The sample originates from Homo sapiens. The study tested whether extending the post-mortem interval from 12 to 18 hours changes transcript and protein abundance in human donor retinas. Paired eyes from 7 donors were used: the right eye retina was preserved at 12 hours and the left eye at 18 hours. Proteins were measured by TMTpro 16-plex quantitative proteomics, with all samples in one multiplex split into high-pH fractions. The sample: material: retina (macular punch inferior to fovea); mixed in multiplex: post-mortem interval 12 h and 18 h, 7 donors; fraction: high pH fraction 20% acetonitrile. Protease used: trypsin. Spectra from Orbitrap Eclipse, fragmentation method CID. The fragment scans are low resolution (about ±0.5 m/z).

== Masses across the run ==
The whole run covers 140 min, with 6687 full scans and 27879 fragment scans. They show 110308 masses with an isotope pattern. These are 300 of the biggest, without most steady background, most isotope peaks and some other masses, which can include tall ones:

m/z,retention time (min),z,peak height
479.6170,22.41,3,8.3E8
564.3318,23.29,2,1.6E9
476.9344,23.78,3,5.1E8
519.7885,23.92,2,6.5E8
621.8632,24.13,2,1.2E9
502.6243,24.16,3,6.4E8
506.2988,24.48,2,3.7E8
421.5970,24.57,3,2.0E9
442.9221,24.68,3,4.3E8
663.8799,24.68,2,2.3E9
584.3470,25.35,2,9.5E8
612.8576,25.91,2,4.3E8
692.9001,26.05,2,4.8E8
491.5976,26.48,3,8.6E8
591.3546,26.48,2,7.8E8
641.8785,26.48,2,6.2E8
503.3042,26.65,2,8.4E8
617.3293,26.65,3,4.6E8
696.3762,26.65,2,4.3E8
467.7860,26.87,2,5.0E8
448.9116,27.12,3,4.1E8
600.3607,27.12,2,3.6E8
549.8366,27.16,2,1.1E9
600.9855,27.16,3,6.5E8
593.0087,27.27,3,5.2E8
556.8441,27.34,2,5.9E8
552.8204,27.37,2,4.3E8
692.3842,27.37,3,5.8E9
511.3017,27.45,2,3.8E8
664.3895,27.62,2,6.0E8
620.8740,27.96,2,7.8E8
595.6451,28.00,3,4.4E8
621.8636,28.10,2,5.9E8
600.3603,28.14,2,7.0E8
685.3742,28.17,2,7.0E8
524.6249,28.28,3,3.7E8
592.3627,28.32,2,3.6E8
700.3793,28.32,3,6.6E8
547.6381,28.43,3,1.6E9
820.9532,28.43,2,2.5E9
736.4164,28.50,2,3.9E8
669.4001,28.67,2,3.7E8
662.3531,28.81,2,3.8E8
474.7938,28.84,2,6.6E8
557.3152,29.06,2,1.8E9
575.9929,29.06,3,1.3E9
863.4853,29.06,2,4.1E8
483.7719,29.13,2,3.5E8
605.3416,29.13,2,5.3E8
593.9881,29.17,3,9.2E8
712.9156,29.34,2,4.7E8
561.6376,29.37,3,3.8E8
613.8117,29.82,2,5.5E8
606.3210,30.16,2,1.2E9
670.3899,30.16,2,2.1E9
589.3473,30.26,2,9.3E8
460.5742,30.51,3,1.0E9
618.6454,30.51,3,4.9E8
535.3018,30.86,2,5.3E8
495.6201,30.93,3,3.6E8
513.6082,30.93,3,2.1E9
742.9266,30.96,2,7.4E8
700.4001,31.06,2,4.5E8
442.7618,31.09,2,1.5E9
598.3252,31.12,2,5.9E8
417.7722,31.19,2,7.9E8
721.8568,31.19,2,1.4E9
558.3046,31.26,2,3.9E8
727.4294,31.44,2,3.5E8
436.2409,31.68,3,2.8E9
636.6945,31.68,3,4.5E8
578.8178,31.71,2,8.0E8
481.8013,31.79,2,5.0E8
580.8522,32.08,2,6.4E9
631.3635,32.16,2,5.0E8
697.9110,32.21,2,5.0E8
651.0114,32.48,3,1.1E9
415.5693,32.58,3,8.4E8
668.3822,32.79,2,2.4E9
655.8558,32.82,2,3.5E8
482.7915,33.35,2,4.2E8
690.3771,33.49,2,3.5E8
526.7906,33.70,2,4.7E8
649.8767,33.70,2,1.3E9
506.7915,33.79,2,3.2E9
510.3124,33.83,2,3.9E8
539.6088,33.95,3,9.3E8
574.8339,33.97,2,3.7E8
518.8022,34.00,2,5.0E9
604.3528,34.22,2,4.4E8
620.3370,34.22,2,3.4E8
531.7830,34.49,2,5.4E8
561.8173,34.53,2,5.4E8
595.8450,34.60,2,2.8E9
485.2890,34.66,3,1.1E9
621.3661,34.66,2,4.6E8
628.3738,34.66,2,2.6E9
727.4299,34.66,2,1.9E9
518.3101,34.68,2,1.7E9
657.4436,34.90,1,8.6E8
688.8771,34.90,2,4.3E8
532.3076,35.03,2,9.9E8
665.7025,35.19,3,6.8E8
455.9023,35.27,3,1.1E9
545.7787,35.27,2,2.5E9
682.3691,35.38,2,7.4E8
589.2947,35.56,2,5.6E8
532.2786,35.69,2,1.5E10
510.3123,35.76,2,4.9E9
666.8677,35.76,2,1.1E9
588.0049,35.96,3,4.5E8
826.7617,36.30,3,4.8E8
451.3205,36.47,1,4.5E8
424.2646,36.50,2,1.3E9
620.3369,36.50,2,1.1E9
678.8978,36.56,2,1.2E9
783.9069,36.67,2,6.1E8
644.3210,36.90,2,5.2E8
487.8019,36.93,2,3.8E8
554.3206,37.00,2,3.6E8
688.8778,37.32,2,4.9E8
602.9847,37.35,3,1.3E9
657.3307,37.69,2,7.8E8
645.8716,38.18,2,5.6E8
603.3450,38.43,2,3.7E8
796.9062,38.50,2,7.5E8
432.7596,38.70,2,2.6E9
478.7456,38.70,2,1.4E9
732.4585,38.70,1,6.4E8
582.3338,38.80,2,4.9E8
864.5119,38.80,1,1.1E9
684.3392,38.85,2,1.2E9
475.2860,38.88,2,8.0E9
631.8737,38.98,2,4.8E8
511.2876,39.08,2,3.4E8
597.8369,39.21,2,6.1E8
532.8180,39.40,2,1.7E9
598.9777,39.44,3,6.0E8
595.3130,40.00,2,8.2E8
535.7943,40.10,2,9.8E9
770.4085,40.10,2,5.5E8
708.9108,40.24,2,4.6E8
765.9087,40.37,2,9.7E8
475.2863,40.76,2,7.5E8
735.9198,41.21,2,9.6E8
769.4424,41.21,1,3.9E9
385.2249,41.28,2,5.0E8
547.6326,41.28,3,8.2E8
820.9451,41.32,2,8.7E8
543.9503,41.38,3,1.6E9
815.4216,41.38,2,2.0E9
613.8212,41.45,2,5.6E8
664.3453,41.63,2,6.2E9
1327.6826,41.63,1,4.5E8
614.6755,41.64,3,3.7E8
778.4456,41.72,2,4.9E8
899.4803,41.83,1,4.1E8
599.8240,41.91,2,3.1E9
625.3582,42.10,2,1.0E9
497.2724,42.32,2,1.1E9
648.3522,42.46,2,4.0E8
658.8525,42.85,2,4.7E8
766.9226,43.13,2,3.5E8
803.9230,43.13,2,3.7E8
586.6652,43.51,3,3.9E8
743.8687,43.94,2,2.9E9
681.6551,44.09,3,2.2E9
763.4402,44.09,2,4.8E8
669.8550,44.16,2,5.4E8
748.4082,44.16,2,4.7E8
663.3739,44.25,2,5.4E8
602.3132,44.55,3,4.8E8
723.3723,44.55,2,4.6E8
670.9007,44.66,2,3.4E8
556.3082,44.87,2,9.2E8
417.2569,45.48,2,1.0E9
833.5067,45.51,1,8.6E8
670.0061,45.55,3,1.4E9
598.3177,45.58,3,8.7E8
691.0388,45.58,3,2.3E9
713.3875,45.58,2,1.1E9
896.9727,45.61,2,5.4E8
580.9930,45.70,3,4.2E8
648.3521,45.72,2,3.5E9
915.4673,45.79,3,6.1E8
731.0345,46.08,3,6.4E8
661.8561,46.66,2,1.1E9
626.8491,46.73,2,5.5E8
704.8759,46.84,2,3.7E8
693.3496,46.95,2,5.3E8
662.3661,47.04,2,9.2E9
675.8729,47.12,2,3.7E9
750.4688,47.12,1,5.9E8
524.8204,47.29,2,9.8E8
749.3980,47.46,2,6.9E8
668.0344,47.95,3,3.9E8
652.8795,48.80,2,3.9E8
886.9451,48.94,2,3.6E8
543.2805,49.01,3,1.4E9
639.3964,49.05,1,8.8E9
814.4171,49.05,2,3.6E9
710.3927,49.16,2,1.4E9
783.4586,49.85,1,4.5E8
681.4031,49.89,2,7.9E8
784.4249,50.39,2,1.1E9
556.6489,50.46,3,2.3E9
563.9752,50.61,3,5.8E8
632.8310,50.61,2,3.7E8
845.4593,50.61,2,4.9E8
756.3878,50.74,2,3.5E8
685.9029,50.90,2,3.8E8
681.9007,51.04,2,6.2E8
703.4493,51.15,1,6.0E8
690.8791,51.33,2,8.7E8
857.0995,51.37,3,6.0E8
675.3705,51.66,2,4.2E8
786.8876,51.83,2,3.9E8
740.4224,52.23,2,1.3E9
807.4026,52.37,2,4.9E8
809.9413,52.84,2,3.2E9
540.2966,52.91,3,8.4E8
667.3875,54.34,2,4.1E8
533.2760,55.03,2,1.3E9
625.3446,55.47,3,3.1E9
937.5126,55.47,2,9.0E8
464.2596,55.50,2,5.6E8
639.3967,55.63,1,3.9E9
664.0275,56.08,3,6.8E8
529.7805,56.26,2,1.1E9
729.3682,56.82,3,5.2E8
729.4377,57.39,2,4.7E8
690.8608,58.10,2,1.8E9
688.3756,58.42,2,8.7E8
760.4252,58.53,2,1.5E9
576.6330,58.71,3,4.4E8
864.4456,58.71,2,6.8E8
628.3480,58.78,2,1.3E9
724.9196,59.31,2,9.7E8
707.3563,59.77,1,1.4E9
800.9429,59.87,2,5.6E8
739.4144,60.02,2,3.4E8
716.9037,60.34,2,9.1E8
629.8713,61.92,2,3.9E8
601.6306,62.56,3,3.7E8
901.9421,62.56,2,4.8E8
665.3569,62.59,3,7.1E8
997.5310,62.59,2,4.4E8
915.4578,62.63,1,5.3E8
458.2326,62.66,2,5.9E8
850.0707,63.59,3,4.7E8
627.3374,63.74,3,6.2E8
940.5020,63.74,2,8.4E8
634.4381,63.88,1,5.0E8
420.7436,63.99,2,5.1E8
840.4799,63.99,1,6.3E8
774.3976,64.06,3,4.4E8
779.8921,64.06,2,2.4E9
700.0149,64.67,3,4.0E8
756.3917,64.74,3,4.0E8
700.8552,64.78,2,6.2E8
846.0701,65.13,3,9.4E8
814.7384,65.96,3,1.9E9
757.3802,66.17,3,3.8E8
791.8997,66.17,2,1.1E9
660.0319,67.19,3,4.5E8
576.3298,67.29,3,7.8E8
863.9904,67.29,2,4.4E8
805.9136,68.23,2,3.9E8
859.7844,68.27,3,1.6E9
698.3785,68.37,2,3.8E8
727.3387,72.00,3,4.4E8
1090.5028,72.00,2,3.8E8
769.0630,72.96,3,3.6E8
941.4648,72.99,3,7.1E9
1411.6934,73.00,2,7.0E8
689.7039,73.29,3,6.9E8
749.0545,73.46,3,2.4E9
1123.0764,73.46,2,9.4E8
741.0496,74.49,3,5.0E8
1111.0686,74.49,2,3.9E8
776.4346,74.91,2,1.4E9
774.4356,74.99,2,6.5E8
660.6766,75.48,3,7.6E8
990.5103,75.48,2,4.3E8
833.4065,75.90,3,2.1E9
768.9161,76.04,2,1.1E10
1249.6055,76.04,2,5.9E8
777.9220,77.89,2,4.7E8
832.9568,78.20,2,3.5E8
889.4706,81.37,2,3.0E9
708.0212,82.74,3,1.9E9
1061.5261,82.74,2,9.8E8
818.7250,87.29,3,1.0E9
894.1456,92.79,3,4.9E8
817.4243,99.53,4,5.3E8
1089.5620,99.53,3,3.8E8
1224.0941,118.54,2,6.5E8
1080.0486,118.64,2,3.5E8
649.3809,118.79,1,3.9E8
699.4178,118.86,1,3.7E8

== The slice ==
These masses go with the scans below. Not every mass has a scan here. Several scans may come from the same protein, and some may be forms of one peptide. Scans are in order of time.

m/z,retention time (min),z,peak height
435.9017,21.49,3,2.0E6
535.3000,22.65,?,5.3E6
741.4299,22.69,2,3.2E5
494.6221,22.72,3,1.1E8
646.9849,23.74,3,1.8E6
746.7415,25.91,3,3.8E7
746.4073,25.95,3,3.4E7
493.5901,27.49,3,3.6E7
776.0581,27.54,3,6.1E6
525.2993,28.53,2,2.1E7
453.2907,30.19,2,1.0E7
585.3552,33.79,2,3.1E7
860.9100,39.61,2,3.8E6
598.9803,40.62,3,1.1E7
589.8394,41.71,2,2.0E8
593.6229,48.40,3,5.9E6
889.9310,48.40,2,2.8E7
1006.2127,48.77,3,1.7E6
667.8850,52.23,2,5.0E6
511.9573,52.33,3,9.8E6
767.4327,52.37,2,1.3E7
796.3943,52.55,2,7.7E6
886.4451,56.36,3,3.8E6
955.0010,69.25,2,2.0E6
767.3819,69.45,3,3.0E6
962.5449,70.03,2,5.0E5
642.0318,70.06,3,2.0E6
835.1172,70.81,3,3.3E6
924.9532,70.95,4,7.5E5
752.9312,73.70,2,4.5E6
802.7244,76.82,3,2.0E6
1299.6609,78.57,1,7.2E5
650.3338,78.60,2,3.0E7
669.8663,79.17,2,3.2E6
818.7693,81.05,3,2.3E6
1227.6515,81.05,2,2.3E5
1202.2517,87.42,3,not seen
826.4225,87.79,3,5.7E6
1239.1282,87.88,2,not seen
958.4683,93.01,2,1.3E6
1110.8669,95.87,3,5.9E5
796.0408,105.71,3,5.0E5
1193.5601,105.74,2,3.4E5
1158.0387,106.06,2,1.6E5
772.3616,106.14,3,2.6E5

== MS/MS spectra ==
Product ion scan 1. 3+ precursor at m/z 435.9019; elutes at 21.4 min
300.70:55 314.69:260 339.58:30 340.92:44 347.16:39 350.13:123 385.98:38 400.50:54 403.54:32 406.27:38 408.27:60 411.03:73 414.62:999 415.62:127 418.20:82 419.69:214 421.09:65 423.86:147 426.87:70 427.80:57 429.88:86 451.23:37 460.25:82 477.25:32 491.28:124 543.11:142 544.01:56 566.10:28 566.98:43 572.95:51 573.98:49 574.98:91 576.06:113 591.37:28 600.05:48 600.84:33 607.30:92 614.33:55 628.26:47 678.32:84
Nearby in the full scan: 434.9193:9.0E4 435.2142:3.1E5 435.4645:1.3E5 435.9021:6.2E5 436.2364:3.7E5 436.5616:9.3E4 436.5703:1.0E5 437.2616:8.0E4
Interpreted peaks: 347.16 = y3 +TAR, 460.25 = y4 +I, 607.30 = y5 +M(+15.99), 678.32 = y6 +A, 408.27 = y7++ +H, 491.28 = b2 +(+304.21)-GE, 628.26 = b3 +H, 314.69 = b3++, 350.13 = b4++ +A, 423.86 = b5++ +M(+15.99), 414.62 = b5-H2O++, 429.88 = precursor-H2O+++
Putative IDs: {"(+304.21)-GEHAM(+15.99)ITAR": "99%"}
From: Formin-1 (FMN1, Q68DA7)

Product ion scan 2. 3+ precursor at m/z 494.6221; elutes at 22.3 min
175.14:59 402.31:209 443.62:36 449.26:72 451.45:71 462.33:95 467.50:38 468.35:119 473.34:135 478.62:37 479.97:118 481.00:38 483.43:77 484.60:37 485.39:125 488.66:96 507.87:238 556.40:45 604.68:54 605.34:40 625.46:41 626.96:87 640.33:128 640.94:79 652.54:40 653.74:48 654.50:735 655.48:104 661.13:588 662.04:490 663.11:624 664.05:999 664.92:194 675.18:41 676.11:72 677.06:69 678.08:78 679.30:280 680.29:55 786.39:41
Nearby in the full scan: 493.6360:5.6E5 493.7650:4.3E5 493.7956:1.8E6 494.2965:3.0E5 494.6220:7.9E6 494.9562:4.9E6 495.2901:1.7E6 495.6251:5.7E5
Interpreted peaks: 175.14 = y1 +R, 468.35 = y4 +PPV, 679.30 = y6 +PN, 449.26 = b2 +(+304.21)-GS, 402.31 = b5++ +PTR, 507.87 = b7++ +PN, 556.40 = b8++ +P, 654.50 = b10++ +PV, 786.39 = b5-NH3, 488.66 = precursor-H2O+++, 680.29 = y6 isotope
Putative IDs: {"(+304.21)-GSPTRPNPPVR": "98%"}
From: Isoform LCRMP-4 of Dihydropyrimidinase-related protein 3 (DPYSL3, Q14195-2) (or a close relative)

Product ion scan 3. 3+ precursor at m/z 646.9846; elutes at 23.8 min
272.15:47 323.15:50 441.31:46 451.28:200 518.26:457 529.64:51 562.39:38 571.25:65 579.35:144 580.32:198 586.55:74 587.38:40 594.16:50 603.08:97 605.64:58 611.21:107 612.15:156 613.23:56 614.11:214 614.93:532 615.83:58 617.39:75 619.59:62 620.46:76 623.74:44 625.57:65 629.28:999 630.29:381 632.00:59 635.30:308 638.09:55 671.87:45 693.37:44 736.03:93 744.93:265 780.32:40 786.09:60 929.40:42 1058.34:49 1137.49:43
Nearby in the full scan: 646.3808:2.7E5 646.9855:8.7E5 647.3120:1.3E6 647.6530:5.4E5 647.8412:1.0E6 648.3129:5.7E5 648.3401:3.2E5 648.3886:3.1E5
Interpreted peaks: 451.28 = y1 +K(+304.21), 579.35 = y2 +Q, 693.37 = y3 +N, 780.32 = y4 +S, 441.31 = y5++ +T, 614.11 = y8++ +SEE, 929.40 = b5, 1058.34 = b6 +E, 529.64 = b6++, 580.32 = b7++ +T, 623.74 = b8++ +S, 744.93 = b10++ +NQ, 562.39 = y2-NH3, 571.25 = b7-H2O++, 614.93 = b8-H2O++, 671.87 = b9-H2O++, 736.03 = b10-H2O++
Putative IDs: {"(+304.21)-TC(+57.02)M(+15.99)SEETSNQK(+304.21)": "90%"}
From: Vascular endothelial zinc finger 1 (VEZF1, Q14119)

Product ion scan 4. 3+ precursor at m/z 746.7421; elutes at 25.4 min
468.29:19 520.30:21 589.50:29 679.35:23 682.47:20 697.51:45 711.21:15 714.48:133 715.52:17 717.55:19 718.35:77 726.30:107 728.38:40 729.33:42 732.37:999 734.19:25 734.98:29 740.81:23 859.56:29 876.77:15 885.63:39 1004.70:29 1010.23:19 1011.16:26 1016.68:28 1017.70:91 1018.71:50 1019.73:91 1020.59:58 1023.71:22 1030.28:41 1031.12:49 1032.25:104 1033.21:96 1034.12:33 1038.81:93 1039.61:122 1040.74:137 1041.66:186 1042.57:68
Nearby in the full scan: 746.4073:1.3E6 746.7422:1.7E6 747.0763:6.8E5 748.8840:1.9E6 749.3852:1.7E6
Interpreted peaks: 468.29 = y4, 859.56 = y17++, 520.30 = b3 +(+304.21)-GGT, 1032.25 = b19++, 1041.66 = b9-H2O
Putative IDs: {"(+304.21)-GGTPAGSARGSPTRPN(+0.98)PPVR via the M+1 peak": "60%"}
From: Isoform LCRMP-4 of Dihydropyrimidinase-related protein 3 (DPYSL3, Q14195-2) (or a close relative), if the peptide is right

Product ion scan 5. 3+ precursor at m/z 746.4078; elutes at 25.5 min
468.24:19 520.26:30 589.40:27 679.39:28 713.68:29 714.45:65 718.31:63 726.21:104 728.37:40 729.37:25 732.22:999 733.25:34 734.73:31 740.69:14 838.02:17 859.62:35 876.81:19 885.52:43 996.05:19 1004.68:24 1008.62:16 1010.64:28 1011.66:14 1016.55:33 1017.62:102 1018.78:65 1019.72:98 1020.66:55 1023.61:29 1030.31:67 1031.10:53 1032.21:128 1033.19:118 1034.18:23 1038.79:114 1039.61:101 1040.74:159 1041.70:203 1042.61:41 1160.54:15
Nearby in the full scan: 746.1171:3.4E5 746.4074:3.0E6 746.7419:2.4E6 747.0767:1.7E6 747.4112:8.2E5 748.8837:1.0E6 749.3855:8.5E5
Interpreted peaks: none made
Putative IDs: unidentified

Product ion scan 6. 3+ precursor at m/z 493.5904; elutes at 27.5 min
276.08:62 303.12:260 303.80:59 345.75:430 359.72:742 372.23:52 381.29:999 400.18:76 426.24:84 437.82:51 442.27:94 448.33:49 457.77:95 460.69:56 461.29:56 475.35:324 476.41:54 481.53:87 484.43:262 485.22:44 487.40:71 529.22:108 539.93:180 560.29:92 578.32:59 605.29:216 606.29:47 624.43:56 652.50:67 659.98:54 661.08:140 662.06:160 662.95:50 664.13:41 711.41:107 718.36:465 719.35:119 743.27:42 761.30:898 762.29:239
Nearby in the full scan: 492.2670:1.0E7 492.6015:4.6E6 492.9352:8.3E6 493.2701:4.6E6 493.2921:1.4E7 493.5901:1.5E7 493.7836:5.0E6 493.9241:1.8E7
Interpreted peaks: 448.33 = y4, 761.30 = y7 +PTD, 381.29 = y7++, 437.82 = y8++ +I, 442.27 = b1 +(+304.21)-H, 605.29 = b2 +Y, 303.12 = b2++, 718.36 = b3 +I, 359.72 = b3++, 560.29 = b7++, 624.43 = b8++ +E, 606.29 = b2 isotope, 719.35 = b3 isotope, 762.29 = y7 isotope
Putative IDs: {"(+304.21)-HYIPTDSEGR": "99%"}
From: BTB/POZ domain-containing protein KCTD7 (KCTD7, Q96MP8)

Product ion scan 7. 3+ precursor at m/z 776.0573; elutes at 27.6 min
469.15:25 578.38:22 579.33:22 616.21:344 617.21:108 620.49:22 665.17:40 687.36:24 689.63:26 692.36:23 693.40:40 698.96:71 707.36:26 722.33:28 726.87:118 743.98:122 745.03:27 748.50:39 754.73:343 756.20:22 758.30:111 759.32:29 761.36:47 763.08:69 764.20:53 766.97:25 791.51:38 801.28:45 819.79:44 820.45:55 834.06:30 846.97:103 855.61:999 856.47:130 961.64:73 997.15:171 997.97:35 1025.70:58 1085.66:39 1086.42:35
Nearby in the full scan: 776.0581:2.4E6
Interpreted peaks: 761.36 = y7, 707.36 = b4, 820.45 = b5 +L, 726.87 = b12++, 834.06 = b14++ +NT
Putative IDs: {"(+304.21)-TTTVLSESSGPSNTSHSSSR": "60%"}
From: Phospholipid transfer protein C2CD2L (C2CD2L, O14523), if the peptide is right

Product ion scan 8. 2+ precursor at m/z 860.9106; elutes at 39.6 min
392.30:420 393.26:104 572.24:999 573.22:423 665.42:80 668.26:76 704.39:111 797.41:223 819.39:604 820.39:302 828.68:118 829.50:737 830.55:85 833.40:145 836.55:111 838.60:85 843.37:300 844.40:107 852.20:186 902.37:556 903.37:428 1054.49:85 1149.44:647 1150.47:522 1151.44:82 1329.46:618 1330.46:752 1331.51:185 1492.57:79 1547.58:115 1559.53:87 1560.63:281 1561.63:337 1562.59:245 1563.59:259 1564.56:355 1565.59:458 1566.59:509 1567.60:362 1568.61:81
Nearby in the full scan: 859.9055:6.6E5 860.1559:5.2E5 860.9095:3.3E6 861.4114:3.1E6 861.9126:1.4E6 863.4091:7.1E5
Interpreted peaks: 572.24 = y4, 902.37 = y7 +NTD, 1329.46 = y11, 665.42 = y11++, 392.30 = b1 +(+304.21)-S, 704.39 = b4 +PSQ, 819.39 = b5 +D, 1149.44 = b8 +NTD, 852.20 = precursor-H2O++, 393.26 = b1 isotope, 573.22 = y4 isotope, 820.39 = b5 isotope, 1150.47 = b8 isotope
Putative IDs: {"(+304.21)-SPSQDNTDSYFR": "90%"}
From: Ras GTPase-activating protein nGAP (RASAL2, Q9UJF2)

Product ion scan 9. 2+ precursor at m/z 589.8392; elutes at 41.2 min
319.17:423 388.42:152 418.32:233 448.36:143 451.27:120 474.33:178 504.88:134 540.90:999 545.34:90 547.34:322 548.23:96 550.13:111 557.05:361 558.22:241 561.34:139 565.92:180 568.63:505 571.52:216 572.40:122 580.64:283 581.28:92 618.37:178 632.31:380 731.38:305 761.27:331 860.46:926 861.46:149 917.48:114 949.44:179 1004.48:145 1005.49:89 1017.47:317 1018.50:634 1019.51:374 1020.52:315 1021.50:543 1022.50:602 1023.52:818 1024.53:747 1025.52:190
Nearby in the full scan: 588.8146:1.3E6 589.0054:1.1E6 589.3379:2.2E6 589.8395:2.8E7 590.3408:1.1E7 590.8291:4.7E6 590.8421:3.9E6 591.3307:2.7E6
Interpreted peaks: 319.17 = y3 +GSR, 561.34 = y5 +IE, 632.31 = y6 +A, 761.27 = y7 +E, 418.32 = b1 +(+304.21)-I, 547.34 = b2 +E, 618.37 = b3 +A, 731.38 = b4 +I, 860.46 = b5 +E, 917.48 = b6 +G, 1004.48 = b7 +S, 580.64 = precursor-H2O++, 548.23 = b2 isotope, 861.46 = b5 isotope, 1005.49 = b7 isotope
Putative IDs: {"(+304.21)-IEAIEGSR": "99%"}
From: Ubiquitin carboxyl-terminal hydrolase 11 (USP11, P51784)

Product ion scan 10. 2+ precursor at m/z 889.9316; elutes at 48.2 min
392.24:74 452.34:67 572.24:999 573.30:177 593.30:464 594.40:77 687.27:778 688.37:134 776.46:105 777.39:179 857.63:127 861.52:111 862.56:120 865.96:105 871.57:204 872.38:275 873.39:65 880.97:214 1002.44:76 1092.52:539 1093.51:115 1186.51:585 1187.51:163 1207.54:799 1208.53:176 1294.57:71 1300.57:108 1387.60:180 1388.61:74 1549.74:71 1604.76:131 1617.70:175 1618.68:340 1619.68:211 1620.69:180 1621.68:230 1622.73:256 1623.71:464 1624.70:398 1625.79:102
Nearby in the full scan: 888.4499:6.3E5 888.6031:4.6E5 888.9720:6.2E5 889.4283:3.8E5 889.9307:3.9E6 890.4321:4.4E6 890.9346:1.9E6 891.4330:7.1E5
Interpreted peaks: 572.24 = y4, 687.27 = y5 +D, 1002.44 = y8 +ISD, 1186.51 = y10 +PS, 1300.57 = y11 +N, 1387.60 = y12 +S, 392.24 = b1 +(+304.21)-S, 593.30 = b3 +SN, 777.39 = b5 +PS, 1092.52 = b8 +ISD, 1207.54 = b9 +D, 1294.57 = b10 +S, 1604.76 = b12 +YF, 872.38 = b6-H2O or y7-NH3, 880.97 = precursor-H2O++, 573.30 = y4 isotope, 594.40 = b3 isotope, 688.37 = y5 isotope, 1093.51 = b8 isotope, 1187.51 = y10 isotope, 1208.53 = b9 isotope, 1388.61 = y12 isotope
Putative IDs: {"(+304.21)-SSNPSISDDSYFR": "99%"}
From: SURP and G-patch domain-containing protein 2 (SUGP2, Q8IX01)

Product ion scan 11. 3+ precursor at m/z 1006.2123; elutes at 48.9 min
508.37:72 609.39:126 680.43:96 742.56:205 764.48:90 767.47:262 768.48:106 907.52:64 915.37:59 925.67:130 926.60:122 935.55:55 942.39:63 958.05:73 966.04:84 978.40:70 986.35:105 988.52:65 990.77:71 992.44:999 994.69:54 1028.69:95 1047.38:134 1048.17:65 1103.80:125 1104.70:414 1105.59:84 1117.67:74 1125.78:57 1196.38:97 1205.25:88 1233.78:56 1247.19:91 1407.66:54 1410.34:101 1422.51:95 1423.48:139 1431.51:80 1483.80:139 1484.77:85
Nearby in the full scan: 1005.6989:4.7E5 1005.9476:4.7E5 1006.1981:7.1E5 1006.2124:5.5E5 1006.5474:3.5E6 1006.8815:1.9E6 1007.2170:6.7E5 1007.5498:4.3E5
Interpreted peaks: 508.37 = y2 +GK(+304.21), 609.39 = y3 +T, 680.43 = y4 +A, 767.47 = y5 +S, 935.55 = b5, 1103.80 = b7 +PA, 990.77 = b17++, 1047.38 = b18++ +I, 1125.78 = b19++ +R(+0.98), 768.48 = y5 isotope
Putative IDs: {"(+304.21)-EESREPAPASPAPAGVEIR(+0.98)SATGK(+304.21)": "35%"}
From: Isoform LCRMP-4 of Dihydropyrimidinase-related protein 3 (DPYSL3, Q14195-2), if the peptide is right

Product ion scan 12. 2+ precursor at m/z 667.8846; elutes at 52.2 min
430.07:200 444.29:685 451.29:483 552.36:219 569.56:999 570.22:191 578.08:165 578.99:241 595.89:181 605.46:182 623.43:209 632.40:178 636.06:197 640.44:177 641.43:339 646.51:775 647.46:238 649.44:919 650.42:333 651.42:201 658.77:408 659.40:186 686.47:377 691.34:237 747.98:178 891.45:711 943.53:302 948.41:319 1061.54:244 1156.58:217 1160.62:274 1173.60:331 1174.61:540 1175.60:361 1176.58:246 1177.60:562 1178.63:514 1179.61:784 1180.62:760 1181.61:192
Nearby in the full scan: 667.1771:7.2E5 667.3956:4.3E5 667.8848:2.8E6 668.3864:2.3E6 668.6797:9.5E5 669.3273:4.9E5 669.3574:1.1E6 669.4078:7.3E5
Interpreted peaks: 444.29 = y4, 686.47 = y6 +LE, 943.53 = y9 +GAE, 649.44 = b4, 891.45 = b6 +LE, 948.41 = b7 +G, 1061.54 = b8 +L, 1160.62 = b9 +V, 658.77 = precursor-H2O++, 650.42 = b4 isotope
Putative IDs: {"(+304.21)-SGAELEGLVR": "99%"}
From: Vesicle-fusing ATPase (NSF, P46459)

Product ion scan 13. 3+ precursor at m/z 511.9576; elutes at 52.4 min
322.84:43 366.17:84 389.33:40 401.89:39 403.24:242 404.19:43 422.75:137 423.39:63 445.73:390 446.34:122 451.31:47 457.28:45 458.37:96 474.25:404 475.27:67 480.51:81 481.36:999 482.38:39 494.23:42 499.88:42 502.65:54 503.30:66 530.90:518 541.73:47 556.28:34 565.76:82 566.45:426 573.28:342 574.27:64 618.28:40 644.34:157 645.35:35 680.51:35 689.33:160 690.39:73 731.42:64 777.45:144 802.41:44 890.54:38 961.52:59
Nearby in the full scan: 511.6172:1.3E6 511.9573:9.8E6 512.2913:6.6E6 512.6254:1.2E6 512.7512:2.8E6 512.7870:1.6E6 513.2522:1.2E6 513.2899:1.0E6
Interpreted peaks: 403.24 = y3 +NNR, 474.25 = y4 +A, 573.28 = y5 +V, 644.34 = y6 +A, 322.84 = y6++, 777.45 = b4, 890.54 = b5 +L, 445.73 = b5++, 961.52 = b6 +A, 481.36 = b6++, 530.90 = b7++ +V, 566.45 = b8++ +A, 680.51 = b10++ +NN, 457.28 = y4-NH3, 556.28 = y5-NH3, 404.19 = y3 isotope, 475.27 = y4 isotope, 574.27 = y5 isotope, 645.35 = y6 isotope
Putative IDs: {"(+304.21)-LTEELAVANNR": "99%"}
From: Protein RUFY3 (RUFY3, Q7L099)

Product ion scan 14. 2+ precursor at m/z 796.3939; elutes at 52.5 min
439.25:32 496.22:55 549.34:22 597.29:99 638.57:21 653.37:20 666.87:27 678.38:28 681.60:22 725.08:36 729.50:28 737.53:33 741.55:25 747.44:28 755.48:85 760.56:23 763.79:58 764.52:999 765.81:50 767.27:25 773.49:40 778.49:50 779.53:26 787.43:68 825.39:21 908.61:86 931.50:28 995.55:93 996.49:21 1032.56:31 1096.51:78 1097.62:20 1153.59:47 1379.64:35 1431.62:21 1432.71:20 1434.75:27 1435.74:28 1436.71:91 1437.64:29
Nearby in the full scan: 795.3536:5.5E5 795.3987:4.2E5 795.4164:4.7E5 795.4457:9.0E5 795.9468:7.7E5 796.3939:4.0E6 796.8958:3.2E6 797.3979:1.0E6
Interpreted peaks: 439.25 = y4, 496.22 = y5 +G, 597.29 = y6 +T, 767.27 = y8 +GI, 549.34 = b2 +(+304.21)-ML, 678.38 = b3 +E, 825.39 = b4 +M(+15.99), 995.55 = b6 +GI, 1096.51 = b7 +T, 1153.59 = b8 +G, 1379.64 = b10 +PE, 1436.71 = b11 +G, 787.43 = precursor-H2O++, 996.49 = b6 isotope, 1097.62 = b7 isotope, 1437.64 = b11 isotope
Putative IDs: {"(+304.21)-MLEM(+15.99)GITGPEGH": "98%"}
From: Isoform LCRMP-4 of Dihydropyrimidinase-related protein 3 (DPYSL3, Q14195-2) (or a close relative)

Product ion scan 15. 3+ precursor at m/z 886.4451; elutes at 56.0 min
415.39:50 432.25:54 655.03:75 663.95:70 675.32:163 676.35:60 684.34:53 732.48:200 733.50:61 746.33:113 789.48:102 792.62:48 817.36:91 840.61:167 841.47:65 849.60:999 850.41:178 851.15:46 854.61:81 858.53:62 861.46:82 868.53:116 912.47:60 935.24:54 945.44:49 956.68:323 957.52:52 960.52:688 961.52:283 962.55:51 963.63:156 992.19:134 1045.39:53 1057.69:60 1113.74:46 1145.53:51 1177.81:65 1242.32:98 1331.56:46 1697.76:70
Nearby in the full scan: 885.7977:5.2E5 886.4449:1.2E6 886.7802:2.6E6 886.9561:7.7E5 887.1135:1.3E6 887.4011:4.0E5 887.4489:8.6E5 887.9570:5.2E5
Interpreted peaks: 432.25 = y3 +QER, 675.32 = y5 +DQ, 746.33 = y6 +A, 817.36 = y7 +A, 945.44 = y8 +Q, 1145.53 = y10 +AE, 1331.56 = y12 +GE, 1697.76 = y16, 849.60 = y16++, 963.63 = y18++ +PM, 732.48 = b4, 960.52 = b6 +PM, 1057.69 = b7 +P, 663.95 = b10++ +PTA, 956.68 = b16++, 992.19 = b17++ +A, 1113.74 = b19++ +DQ, 1177.81 = b20++ +Q, 1242.32 = b21++ +E, 840.61 = y16-H2O++, 676.35 = y5 isotope, 733.50 = b4 isotope, 961.52 = b6 isotope
Putative IDs: {"(+304.21)-VLSQPMPPTAGEAEQAADQQER": "90%"}
From: Hsp70-binding protein 1 (HSPBP1, Q9NZL4)

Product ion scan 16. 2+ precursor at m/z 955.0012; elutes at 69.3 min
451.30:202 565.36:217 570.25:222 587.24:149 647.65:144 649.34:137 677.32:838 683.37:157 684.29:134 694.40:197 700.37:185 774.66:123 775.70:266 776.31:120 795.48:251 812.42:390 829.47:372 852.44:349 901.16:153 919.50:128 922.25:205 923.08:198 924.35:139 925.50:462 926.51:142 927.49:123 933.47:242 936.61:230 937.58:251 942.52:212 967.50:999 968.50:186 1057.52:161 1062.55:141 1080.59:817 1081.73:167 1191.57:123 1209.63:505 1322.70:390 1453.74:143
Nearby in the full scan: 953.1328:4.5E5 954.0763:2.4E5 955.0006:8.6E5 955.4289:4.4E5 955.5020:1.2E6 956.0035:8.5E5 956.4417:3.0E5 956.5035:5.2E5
Interpreted peaks: 451.30 = y1 +K(+304.21), 565.36 = y2 +N, 694.40 = y3 +E, 795.48 = y4 +T, 852.44 = y5 +G, 967.50 = y6 +D, 1080.59 = y7 +L, 1209.63 = y8 +E, 1322.70 = y9 +L, 1453.74 = y10 +M, 587.24 = b5, 700.37 = b6 +L, 829.47 = b7 +E, 942.52 = b8 +L, 1057.52 = b9 +D, 1062.55 = y7-H2O, 1191.57 = y8-H2O, 570.25 = b5-NH3, 683.37 = b6-NH3, 812.42 = b7-NH3, 925.50 = b8-NH3, 926.51 = b8-NH3 isotope, 968.50 = y6 isotope, 1081.73 = y7 isotope
Putative IDs: {"LDNLMLELDGTENK(+304.21)": "99%"}
From: Gamma-enolase (ENO2, P09104)

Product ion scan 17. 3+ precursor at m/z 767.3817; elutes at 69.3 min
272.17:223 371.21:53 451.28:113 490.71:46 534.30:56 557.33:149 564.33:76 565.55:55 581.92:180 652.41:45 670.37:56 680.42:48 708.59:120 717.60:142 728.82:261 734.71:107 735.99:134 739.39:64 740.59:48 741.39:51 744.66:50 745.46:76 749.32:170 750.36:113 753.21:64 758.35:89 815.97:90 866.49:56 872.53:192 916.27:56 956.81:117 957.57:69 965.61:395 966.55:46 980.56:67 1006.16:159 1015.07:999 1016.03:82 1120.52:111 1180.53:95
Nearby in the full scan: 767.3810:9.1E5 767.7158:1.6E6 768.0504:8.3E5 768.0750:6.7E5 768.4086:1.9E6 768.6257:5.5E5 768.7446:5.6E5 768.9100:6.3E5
Interpreted peaks: 272.17 = y2 +PR, 371.21 = y3 +V, 557.33 = y5 +DA, 670.37 = y6 +L, 866.49 = y8 +PV, 1120.52 = y10 +SS(+79.97), 564.33 = b3 +(+304.21)-AGM, 980.56 = b7, 490.71 = b7++, 534.30 = b8++ +S, 1180.53 = b9 +I, 815.97 = b13++, 872.53 = b14++ +L, 965.61 = b16++ +DA, 1015.07 = b17++ +V, 581.92 = b9-H2O++, 717.60 = b12-H3PO4++, 1006.16 = b17-H2O++, 734.71 = precursor-H3PO4+++
Putative IDs: {"(+304.21)-AGMSSNQSISS(+79.97)PVLDAVPR": "75%", "(+304.21)-AGMSSNQSIS(+79.97)SPVLDAVPR": "10%"}
From: Serine/arginine repetitive matrix protein 2 (SRRM2, Q9UQ35)

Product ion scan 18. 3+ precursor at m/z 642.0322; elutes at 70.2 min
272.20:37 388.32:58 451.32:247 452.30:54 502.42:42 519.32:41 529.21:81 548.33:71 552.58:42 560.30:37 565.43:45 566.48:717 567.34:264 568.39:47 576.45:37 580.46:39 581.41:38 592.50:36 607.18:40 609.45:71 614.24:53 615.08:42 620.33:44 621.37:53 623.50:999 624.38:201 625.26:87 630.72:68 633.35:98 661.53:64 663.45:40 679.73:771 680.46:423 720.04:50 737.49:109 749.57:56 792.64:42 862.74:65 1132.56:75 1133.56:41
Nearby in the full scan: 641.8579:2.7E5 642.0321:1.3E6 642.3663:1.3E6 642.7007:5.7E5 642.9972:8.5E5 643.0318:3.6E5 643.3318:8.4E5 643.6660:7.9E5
Interpreted peaks: 451.32 = y1 +K(+304.21), 565.43 = y2 +N, 792.64 = y4 +LN, 502.42 = b7++, 1132.56 = b8 +E, 566.48 = b8++, 623.50 = b9++ +L, 680.46 = b10++ +N, 737.49 = b11++ +N, 452.30 = y1 isotope, 1133.56 = b8 isotope
Putative IDs: {"(+304.21)-SRSPSSPELNNK(+304.21)": "95%"}
From: Serine/arginine repetitive matrix protein 2 (SRRM2, Q9UQ35)

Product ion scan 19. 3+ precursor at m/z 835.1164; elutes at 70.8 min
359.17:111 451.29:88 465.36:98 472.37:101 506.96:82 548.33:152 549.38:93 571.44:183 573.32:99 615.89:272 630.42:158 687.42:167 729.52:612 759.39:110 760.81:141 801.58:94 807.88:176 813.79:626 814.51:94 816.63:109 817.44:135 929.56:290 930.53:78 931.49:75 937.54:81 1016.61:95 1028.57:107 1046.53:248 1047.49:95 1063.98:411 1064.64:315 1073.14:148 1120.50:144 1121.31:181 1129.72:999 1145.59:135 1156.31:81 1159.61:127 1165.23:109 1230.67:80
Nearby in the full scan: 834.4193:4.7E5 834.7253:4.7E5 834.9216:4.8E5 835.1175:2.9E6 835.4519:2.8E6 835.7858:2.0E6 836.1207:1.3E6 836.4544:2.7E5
Interpreted peaks: 359.17 = y3 +IAR, 472.37 = y4 +L, 630.42 = y6 +GT, 687.42 = y7 +G, 1046.53 = y10 +DDE, 1145.59 = y11 +V, 759.39 = b4, 1159.61 = b8, 1230.67 = b9 +A, 615.89 = b9++, 729.52 = b11++ +QV, 937.54 = b15++, 1016.61 = b17++ +GT, 1073.14 = b18++ +L, 1129.72 = b19++ +I, 1165.23 = b20++ +A, 1063.98 = b18-H2O++, 1156.31 = b20-H2O++, 573.32 = y5 or y11++, 929.56 = b6 or y18++, 1047.49 = y10 isotope
Putative IDs: {"(+304.21)-NVQLAVTEAQVDDEGGTLIAR": "99%"}
From: Zinc finger FYVE domain-containing protein 1 (ZFYVE1, Q9HBF4)

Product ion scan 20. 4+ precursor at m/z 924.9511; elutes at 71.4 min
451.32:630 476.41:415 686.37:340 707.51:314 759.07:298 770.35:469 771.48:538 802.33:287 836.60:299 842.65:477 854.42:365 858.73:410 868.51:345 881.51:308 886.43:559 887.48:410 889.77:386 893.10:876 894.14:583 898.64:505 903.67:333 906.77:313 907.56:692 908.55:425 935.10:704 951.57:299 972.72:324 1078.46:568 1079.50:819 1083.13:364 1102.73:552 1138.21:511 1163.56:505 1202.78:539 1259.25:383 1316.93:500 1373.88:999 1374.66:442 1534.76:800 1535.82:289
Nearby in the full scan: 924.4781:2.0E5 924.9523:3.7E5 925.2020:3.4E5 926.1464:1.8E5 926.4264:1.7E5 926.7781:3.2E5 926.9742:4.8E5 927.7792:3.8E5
Interpreted peaks: 451.32 = y1 +K(+304.21), 707.51 = y3 +QQ, 854.42 = y4 +M(+15.99), 951.57 = y5 +P, 476.41 = y5++, 1078.46 = y15++, 770.35 = b5, 836.60 = b13++, 893.10 = b14++ +L, 1102.73 = b17++ +C(+57.02)C(+57.02)V, 1138.21 = b18++ +A, 1202.78 = b19++ +E, 1259.25 = b20++ +L, 1316.93 = b21++ +D, 1373.88 = b22++ +N
Putative IDs: {"(+304.21)-ASHLGNELEGTEELC(+57.02)C(+57.02)VAELDNPM(+15.99)QQK(+304.21)": "99%"}
From: Phospholipid transfer protein C2CD2L (C2CD2L, O14523)

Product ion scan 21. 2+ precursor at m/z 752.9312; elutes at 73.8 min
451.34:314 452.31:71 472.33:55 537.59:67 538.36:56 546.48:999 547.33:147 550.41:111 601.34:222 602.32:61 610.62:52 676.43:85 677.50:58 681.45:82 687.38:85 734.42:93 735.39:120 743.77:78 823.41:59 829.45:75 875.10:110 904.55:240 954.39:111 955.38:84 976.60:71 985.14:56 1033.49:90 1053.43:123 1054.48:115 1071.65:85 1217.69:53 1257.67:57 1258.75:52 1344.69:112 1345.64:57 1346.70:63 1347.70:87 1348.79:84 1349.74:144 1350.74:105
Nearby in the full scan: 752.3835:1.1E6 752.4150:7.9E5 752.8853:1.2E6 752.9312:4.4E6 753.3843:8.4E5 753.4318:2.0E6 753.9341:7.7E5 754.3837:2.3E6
Interpreted peaks: 472.33 = y4, 601.34 = y5 +E, 829.45 = y7 +LD, 1071.65 = y9 +LE, 547.33 = b2 +(+304.21)-EL, 676.43 = b3 +E, 904.55 = b5 +LD, 1033.49 = b6 +E, 1217.69 = b8 +LA, 602.32 = y5 isotope
Putative IDs: {"(+304.21)-ELELDELALR": "99%"}
From: Serine-protein kinase ATM (ATM, Q13315)

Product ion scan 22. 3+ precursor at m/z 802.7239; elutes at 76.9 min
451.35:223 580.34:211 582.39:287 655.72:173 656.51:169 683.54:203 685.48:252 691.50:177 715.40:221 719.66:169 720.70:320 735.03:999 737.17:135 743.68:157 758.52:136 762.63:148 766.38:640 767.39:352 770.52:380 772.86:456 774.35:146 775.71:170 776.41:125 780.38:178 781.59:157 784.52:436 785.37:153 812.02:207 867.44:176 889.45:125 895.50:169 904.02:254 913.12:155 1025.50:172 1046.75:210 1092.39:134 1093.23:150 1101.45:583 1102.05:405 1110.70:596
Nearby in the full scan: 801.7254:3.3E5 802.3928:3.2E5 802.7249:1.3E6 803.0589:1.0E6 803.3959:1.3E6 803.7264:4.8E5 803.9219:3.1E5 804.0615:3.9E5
Interpreted peaks: 582.39 = y6, 766.38 = y8 +PS, 867.44 = y9 +T, 1025.50 = y11 +GT, 580.34 = b3 +(+304.21)-AGF, 895.50 = b5 +EW, 691.50 = b10++, 770.52 = b12++ +GT, 913.12 = b15++ +TPS, 1046.75 = b18++ +PGL, 1110.70 = b19++ +Q, 812.02 = b13-H2O++, 904.02 = b15-H2O++, 1101.45 = b19-H2O++, 767.39 = y8 isotope
Putative IDs: {"(+304.21)-AGFEWNEDGAGTTPSPGLQPA": "90%"}
From: Pigment epithelium-derived factor (SERPINF1, P36955)

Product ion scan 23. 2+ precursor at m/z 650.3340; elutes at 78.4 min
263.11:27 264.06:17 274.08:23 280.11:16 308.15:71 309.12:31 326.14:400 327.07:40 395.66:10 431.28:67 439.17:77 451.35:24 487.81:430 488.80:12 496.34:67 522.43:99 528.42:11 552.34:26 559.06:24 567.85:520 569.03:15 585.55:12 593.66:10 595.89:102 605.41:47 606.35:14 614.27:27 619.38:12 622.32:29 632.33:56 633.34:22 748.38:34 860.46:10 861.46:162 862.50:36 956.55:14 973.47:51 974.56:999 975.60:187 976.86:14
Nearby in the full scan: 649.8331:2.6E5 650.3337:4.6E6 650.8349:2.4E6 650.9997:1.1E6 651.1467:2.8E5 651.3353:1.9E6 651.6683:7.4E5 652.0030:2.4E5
Interpreted peaks: 326.14 = y2 +C(+57.02)F, 439.17 = y3 +I, 552.34 = y4 +L, 619.38 = b3 +(+304.21)-ADQ, 748.38 = b4 +E, 861.46 = b5 +L, 974.56 = b6 +I, 308.15 = y2-H2O, 956.55 = b6-H2O, 862.50 = b5 isotope, 975.60 = b6 isotope
Putative IDs: {"(+304.21)-ADQELIC(+57.02)F": "99%"}
From: Guanine nucleotide-binding protein G(I)/G(S)/G(T) subunit beta-3 (GNB3, P16520)

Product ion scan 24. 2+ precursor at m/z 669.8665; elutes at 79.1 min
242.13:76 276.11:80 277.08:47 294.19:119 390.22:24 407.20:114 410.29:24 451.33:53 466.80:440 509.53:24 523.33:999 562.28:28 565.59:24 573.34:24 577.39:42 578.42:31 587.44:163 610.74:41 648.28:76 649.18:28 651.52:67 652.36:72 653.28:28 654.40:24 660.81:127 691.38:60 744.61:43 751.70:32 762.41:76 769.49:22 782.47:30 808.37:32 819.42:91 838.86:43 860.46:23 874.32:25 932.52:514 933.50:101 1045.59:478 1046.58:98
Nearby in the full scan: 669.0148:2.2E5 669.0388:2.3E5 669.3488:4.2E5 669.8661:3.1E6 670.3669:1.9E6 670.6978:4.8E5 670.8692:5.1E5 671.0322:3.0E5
Interpreted peaks: 294.19 = y2 +QF, 407.20 = y3 +L, 577.39 = y5 +GL, 562.28 = b2 +(+304.21)-EQ, 691.38 = b3 +E, 762.41 = b4 +A, 819.42 = b5 +G, 932.52 = b6 +L, 1045.59 = b7 +L, 276.11 = y2-H2O, 390.22 = y3-NH3, 660.81 = precursor-H2O++, 933.50 = b6 isotope, 1046.58 = b7 isotope
Putative IDs: {"(+304.21)-EQEAGLLQF": "99%"}
From: Hsp70-binding protein 1 (HSPBP1, Q9NZL4)

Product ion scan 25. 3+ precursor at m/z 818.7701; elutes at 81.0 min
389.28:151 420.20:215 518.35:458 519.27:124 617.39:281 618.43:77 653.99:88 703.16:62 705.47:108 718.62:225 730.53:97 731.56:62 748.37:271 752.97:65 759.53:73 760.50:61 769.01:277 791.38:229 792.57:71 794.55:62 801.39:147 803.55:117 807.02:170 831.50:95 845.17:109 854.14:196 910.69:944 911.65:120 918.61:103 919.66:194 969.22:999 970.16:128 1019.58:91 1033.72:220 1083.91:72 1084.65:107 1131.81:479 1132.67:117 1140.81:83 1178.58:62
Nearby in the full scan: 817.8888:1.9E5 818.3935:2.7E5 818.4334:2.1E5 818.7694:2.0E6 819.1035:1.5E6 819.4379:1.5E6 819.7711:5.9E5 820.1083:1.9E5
Interpreted peaks: 389.28 = y3 +TIR, 518.35 = y4 +E, 617.39 = y5 +V, 730.53 = y6 +L, 831.50 = y7 +T, 918.61 = y8 +S, 1019.58 = y9 +T, 703.16 = y12++ +QQE, 705.47 = b4, 1178.58 = b8, 653.99 = b9++ +Q, 718.62 = b10++ +E, 769.01 = b11++ +T, 919.66 = b14++ +STL, 969.22 = b15++ +V, 1033.72 = b16++ +E, 1140.81 = b18++ +TI, 803.55 = b12-H2O++, 854.14 = b13-H2O++, 910.69 = b14-H2O++, 1131.81 = b18-H2O++, 519.27 = y4 isotope, 618.43 = y5 isotope
Putative IDs: {"(+304.21)-SSLLSEEQQETSTLVETIR": "99%"}
From: DENN domain-containing protein 4C (DENND4C, Q5VZ89)

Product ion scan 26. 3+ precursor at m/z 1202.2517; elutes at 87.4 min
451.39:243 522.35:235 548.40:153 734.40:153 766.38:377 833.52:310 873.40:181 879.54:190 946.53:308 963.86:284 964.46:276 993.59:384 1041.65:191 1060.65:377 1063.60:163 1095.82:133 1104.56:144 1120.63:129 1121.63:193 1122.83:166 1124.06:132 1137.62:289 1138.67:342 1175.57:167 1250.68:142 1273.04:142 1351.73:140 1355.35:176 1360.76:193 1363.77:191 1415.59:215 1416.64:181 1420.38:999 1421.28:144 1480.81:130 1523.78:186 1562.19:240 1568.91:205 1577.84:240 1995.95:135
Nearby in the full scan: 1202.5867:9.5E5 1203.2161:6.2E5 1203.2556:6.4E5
Interpreted peaks: 451.39 = y1 +K(+304.21), 522.35 = y2 +A, 766.38 = y4 +DE, 879.54 = y5 +L, 993.59 = y6 +N, 1121.63 = y7 +Q, 1250.68 = y8 +E, 1351.73 = y9 +T, 1480.81 = y10 +E, 1041.65 = y15++, 1273.04 = y19++, 548.40 = b3 +(+304.21)-TAA, 734.40 = b4 +W, 833.52 = b5 +V, 946.53 = b6 +L, 1060.65 = b7 +N, 1175.57 = b8 +N(+0.98), 1360.76 = b10 +GQ, 1523.78 = b11 +Y, 1995.95 = b15, 1363.77 = b21++, 1420.38 = b22++ +L, 1577.84 = b25++ +DEA, 1104.56 = y7-NH3, 1568.91 = b25-H2O++, 1122.83 = y7 isotope
Putative IDs: {"(+304.21)-TAAWVLNN(+0.98)GQYEEDVEETEQNLDEAK(+304.21)": "90%"}
From: Ras GTPase-activating protein nGAP (RASAL2, Q9UJF2)

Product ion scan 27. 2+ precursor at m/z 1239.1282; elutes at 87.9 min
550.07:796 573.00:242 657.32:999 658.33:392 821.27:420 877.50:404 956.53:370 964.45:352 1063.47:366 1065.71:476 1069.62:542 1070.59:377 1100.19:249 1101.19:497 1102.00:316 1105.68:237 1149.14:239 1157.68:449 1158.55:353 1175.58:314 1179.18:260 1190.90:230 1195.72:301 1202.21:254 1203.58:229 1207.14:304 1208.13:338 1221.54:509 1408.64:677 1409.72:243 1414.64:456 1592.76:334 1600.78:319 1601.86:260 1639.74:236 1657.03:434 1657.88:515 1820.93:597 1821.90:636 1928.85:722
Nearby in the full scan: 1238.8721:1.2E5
Interpreted peaks: 657.32 = y6, 956.53 = y9 +ALD, 1069.62 = y10 +L, 1414.64 = y13 +TED, 1600.78 = y14 +W, 877.50 = b6, 1063.47 = b7 +W, 1408.64 = b10 +TED, 1592.76 = b12 +LA, 1820.93 = b14 +LD, 658.33 = y6 isotope, 1070.59 = y10 isotope, 1409.72 = b10 isotope, 1601.86 = y14 isotope, 1821.90 = b14 isotope
Putative IDs: {"(+304.21)-AGSEVEWTEDLALDLGPQSR": "90%"}
From: Phospholipid transfer protein C2CD2L (C2CD2L, O14523)

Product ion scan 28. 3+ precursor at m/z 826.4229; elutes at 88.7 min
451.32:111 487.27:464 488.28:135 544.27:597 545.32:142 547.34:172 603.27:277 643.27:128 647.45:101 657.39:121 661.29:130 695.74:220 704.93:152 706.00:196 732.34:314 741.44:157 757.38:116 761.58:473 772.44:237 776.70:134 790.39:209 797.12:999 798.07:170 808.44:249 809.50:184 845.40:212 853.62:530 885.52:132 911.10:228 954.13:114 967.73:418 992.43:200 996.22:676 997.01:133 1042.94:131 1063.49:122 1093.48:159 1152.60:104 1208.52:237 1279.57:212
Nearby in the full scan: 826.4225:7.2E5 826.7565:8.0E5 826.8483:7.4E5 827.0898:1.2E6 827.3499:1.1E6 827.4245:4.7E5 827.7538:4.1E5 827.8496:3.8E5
Interpreted peaks: 487.27 = y4, 544.27 = y5 +G, 772.44 = y7 +DL, 885.52 = y8 +L, 1063.49 = b7, 704.93 = b10++ +TED, 761.58 = b11++ +L, 797.12 = b12++ +A, 853.62 = b13++ +L, 911.10 = b14++ +D, 967.73 = b15++ +L, 996.22 = b16++ +G, 657.39 = y6 or y12++, 488.28 = y4 isotope, 545.32 = y5 isotope
Putative IDs: {"(+304.21)-AGSEVEWTEDLALDLGPQSR": "90%"}
From: Phospholipid transfer protein C2CD2L (C2CD2L, O14523)

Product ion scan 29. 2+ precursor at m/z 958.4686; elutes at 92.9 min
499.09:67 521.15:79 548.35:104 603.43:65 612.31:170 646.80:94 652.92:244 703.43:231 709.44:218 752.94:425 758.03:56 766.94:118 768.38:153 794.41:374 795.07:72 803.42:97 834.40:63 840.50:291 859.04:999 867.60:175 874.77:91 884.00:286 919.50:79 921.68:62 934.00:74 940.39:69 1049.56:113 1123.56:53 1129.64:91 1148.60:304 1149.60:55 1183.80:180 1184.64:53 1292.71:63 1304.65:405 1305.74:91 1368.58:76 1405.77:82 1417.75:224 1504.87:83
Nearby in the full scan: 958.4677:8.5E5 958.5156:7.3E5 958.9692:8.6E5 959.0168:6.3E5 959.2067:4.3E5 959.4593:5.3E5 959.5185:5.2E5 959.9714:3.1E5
Interpreted peaks: 499.09 = y4, 612.31 = y5 +I, 768.38 = y7 +GV, 867.60 = y8 +V, 834.40 = b5, 1049.56 = b7 +SQ, 1148.60 = b8 +V, 1304.65 = b10 +GV, 1417.75 = b11 +I, 1292.71 = y12-H2O, 1149.60 = b8 isotope, 1305.74 = b10 isotope
Putative IDs: {"(+304.21)-GEDLDSQVGVIDFSM": "90%"}
From: Protein RUFY3 (RUFY3, Q7L099) (or a close relative)

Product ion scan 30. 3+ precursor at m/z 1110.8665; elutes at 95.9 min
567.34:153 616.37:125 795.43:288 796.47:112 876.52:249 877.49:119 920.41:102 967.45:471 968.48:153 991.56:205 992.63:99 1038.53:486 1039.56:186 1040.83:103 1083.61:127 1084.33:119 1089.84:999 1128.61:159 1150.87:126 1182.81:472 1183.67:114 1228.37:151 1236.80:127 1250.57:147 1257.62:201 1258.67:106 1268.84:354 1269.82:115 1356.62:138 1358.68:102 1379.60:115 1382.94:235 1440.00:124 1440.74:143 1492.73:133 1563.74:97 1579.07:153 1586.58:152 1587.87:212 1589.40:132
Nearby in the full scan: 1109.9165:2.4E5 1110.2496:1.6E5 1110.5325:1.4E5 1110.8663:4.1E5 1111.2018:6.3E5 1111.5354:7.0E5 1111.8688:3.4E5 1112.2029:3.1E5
Interpreted peaks: 616.37 = y5, 876.52 = y7 +FI, 991.56 = y8 +D, 1128.61 = y9 +H, 1257.62 = y10 +E, 1356.62 = y11 +V, 920.41 = y15++, 1040.83 = y17++ +EI, 1182.81 = y20++ +APD, 1268.84 = y22++ +GD, 1382.94 = y24++ +LD, 1440.00 = y25++ +D, 567.34 = b2 +(+304.21)-FD, 795.43 = b4 +LD, 967.45 = b6 +GD, 1038.53 = b7 +A, 1250.57 = b9 +PD, 1379.60 = b10 +E, 1492.73 = b11 +I, 1563.74 = b12 +A, 1228.37 = b19++, 1579.07 = b25++, 796.47 = b4 isotope, 877.49 = y7 isotope, 968.48 = b6 isotope, 992.63 = y8 isotope, 1039.56 = b7 isotope, 1258.67 = y10 isotope
Putative IDs: {"(+304.21)-FDLDGDAPDEIATYM(+15.99)VEHDFILQAER": "99%"}
From: Serine/threonine-protein kinase WNK2 (WNK2, Q9Y3S1)

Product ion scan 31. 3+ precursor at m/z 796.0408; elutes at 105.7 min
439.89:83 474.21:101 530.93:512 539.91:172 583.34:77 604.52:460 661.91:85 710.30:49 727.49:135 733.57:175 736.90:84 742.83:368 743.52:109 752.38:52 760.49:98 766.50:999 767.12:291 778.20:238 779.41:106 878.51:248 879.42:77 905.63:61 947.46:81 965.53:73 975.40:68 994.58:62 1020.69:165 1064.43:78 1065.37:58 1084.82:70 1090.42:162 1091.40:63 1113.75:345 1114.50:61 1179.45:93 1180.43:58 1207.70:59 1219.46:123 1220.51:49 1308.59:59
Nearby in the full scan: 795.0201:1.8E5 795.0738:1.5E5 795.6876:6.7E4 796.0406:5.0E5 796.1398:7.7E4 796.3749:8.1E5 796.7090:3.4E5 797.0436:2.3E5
Interpreted peaks: 1064.43 = y9, 1179.45 = y10 +D, 1308.59 = y11 +E, 583.34 = b2 +(+304.21)-DY, 878.51 = b5 +PVV, 439.89 = b5++, 965.53 = b6 +S, 539.91 = b7++ +I, 1207.70 = b8 +E, 604.52 = b8++, 661.91 = b9++ +D, 710.30 = b10++ +P, 905.63 = b13++ +FDQ, 1020.69 = b15++ +DD, 1113.75 = b16++ +W, 947.46 = b6-H2O, 879.42 = b5 isotope, 1065.37 = y9 isotope, 1180.43 = y10 isotope
Putative IDs: {"(+304.21)-DYPVVSIEDPFDQDDWAA": "90%"}
From: Gamma-enolase (ENO2, P09104)

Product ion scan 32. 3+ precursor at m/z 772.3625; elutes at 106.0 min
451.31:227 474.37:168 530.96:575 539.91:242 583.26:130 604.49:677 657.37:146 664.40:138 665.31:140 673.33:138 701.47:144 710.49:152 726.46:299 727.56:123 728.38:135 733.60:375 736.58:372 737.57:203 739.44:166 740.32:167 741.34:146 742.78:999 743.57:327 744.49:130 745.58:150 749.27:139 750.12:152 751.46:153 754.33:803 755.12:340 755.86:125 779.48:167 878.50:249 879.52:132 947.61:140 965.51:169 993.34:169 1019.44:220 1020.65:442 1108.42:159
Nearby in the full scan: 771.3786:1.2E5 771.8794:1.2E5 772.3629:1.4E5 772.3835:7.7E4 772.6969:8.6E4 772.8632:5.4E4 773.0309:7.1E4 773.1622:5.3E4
Relative to scan 31, the neutral mass is about 71.03 Da lighter. The peaks in common include that scan's b2, b5, b6, b8++, b10++ and b15++. Shifted by that mass: that scan's y9 to 993.34 (y8 here), y10 to 1108.42 (y9 here).
Interpreted peaks: 749.27 = y6, 993.34 = y8 +PF, 1108.42 = y9 +D, 583.26 = b2 +(+304.21)-DY, 779.48 = b4 +PV, 878.50 = b5 +V, 965.51 = b6 +S, 604.49 = b8++ +IE, 710.49 = b10++ +DP, 1020.65 = b15++, 947.61 = b6-H2O, 701.47 = b10-H2O++, 751.46 = a4, 879.52 = b5 isotope
Putative IDs: {"(+304.21)-DYPVVSIEDPFDQDDWA": "90%"}
From: Gamma-enolase (ENO2, P09104)

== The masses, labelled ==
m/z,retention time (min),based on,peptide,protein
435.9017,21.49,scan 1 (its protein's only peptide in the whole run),(+304.21)-GEHAM(+15.99)ITAR,FMN1 (rests on one peptide)
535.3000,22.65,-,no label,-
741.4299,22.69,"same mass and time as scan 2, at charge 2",(+304.21)-GSPTRPNPPVR,DPYSL3 (or a close relative)
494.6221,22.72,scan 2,(+304.21)-GSPTRPNPPVR,DPYSL3 (or a close relative)
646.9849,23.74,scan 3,(+304.21)-TC(+57.02)M(+15.99)SEETSNQK(+304.21),VEZF1
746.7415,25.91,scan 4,(+304.21)-GGTPAGSARGSPTRPN(+0.98)PPVR via the M+1 peak (uncertain),"DPYSL3 (or a close relative), if the peptide is right"
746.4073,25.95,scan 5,no label,-
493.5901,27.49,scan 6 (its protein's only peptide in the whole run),(+304.21)-HYIPTDSEGR,KCTD7 (rests on one peptide)
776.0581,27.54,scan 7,(+304.21)-TTTVLSESSGPSNTSHSSSR (uncertain),"C2CD2L, if the peptide is right"
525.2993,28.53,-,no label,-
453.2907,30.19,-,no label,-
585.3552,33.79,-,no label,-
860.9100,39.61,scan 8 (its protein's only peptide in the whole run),(+304.21)-SPSQDNTDSYFR,RASAL2 (rests on one peptide)
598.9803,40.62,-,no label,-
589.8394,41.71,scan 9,(+304.21)-IEAIEGSR,USP11
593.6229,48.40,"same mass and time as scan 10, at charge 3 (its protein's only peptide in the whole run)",(+304.21)-SSNPSISDDSYFR,SUGP2 (rests on one peptide)
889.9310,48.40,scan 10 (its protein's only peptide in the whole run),(+304.21)-SSNPSISDDSYFR,SUGP2 (rests on one peptide)
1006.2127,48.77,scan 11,(+304.21)-EESREPAPASPAPAGVEIR(+0.98)SATGK(+304.21) (only a guess),"DPYSL3, if the peptide is right"
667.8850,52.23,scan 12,(+304.21)-SGAELEGLVR,NSF
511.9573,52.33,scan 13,(+304.21)-LTEELAVANNR,RUFY3
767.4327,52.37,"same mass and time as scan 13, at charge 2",(+304.21)-LTEELAVANNR,RUFY3
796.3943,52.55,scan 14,(+304.21)-MLEM(+15.99)GITGPEGH,DPYSL3 (or a close relative)
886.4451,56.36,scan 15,(+304.21)-VLSQPMPPTAGEAEQAADQQER,HSPBP1
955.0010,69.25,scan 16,LDNLMLELDGTENK(+304.21),ENO2
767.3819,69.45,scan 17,(+304.21)-AGMSSNQSISS(+79.97)PVLDAVPR (site uncertain),SRRM2
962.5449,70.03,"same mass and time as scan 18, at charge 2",(+304.21)-SRSPSSPELNNK(+304.21),SRRM2
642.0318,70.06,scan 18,(+304.21)-SRSPSSPELNNK(+304.21),SRRM2
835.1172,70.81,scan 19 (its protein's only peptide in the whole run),(+304.21)-NVQLAVTEAQVDDEGGTLIAR,ZFYVE1 (rests on one peptide)
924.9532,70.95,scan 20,(+304.21)-ASHLGNELEGTEELC(+57.02)C(+57.02)VAELDNPM(+15.99)QQK(+304.21),C2CD2L
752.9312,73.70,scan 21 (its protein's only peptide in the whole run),(+304.21)-ELELDELALR,ATM (rests on one peptide)
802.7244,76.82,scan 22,(+304.21)-AGFEWNEDGAGTTPSPGLQPA,SERPINF1
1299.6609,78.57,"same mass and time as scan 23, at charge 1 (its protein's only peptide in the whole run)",(+304.21)-ADQELIC(+57.02)F,GNB3 (rests on one peptide)
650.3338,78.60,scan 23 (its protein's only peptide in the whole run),(+304.21)-ADQELIC(+57.02)F,GNB3 (rests on one peptide)
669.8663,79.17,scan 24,(+304.21)-EQEAGLLQF,HSPBP1
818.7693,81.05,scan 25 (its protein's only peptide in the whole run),(+304.21)-SSLLSEEQQETSTLVETIR,DENND4C (rests on one peptide)
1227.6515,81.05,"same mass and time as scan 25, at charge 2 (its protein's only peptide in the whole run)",(+304.21)-SSLLSEEQQETSTLVETIR,DENND4C (rests on one peptide)
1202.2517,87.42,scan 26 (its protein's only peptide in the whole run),(+304.21)-TAAWVLNN(+0.98)GQYEEDVEETEQNLDEAK(+304.21),RASAL2 (rests on one peptide)
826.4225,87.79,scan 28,(+304.21)-AGSEVEWTEDLALDLGPQSR,C2CD2L
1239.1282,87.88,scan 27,(+304.21)-AGSEVEWTEDLALDLGPQSR,C2CD2L
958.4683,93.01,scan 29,(+304.21)-GEDLDSQVGVIDFSM,RUFY3 (or a close relative)
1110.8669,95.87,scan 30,(+304.21)-FDLDGDAPDEIATYM(+15.99)VEHDFILQAER,WNK2
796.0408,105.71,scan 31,(+304.21)-DYPVVSIEDPFDQDDWAA,ENO2
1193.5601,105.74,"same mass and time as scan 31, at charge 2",(+304.21)-DYPVVSIEDPFDQDDWAA,ENO2
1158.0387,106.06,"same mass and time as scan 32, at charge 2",(+304.21)-DYPVVSIEDPFDQDDWA,ENO2
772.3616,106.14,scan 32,(+304.21)-DYPVVSIEDPFDQDDWA,ENO2

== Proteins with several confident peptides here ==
- Scans 2 and 14: 2 peptides of Isoform LCRMP-4 of Dihydropyrimidinase-related protein 3 (DPYSL3, Q14195-2). These scans cover residues 326-337 and 635-645 of its 684 residues. Each could also come from a close relative. Scans 4 and 11 may belong here too.
- Scans 8 and 26: 2 peptides of Ras GTPase-activating protein nGAP (RASAL2, Q9UJF2). These scans cover residues 663-674 and 959-984 of its 1139 residues.
- Scans 13 and 29: 2 peptides of Protein RUFY3 (RUFY3, Q7L099). These scans cover residues 226-240 and 295-305 of its 469 residues. 1 of the peptides could also come from a close relative.
- Scans 15 and 24: 2 peptides of Hsp70-binding protein 1 (HSPBP1, Q9NZL4). These scans cover residues 99-120 and 218-226 of its 359 residues.
- Scans 16, 31 and 32: 3 peptides of Gamma-enolase (ENO2, P09104). These scans cover residues 90-103 and 286-303 of its 434 residues.
- Scans 17 and 18: 2 peptides of Serine/arginine repetitive matrix protein 2 (SRRM2, Q9UQ35). These scans cover residues 1394-1412 and 1497-1508 of its 2752 residues.
- Scans 20, 27 and 28: 2 peptides of Phospholipid transfer protein C2CD2L (C2CD2L, O14523). These scans cover residues 295-321 and 328-347 of its 706 residues. Scan 7 may belong here too.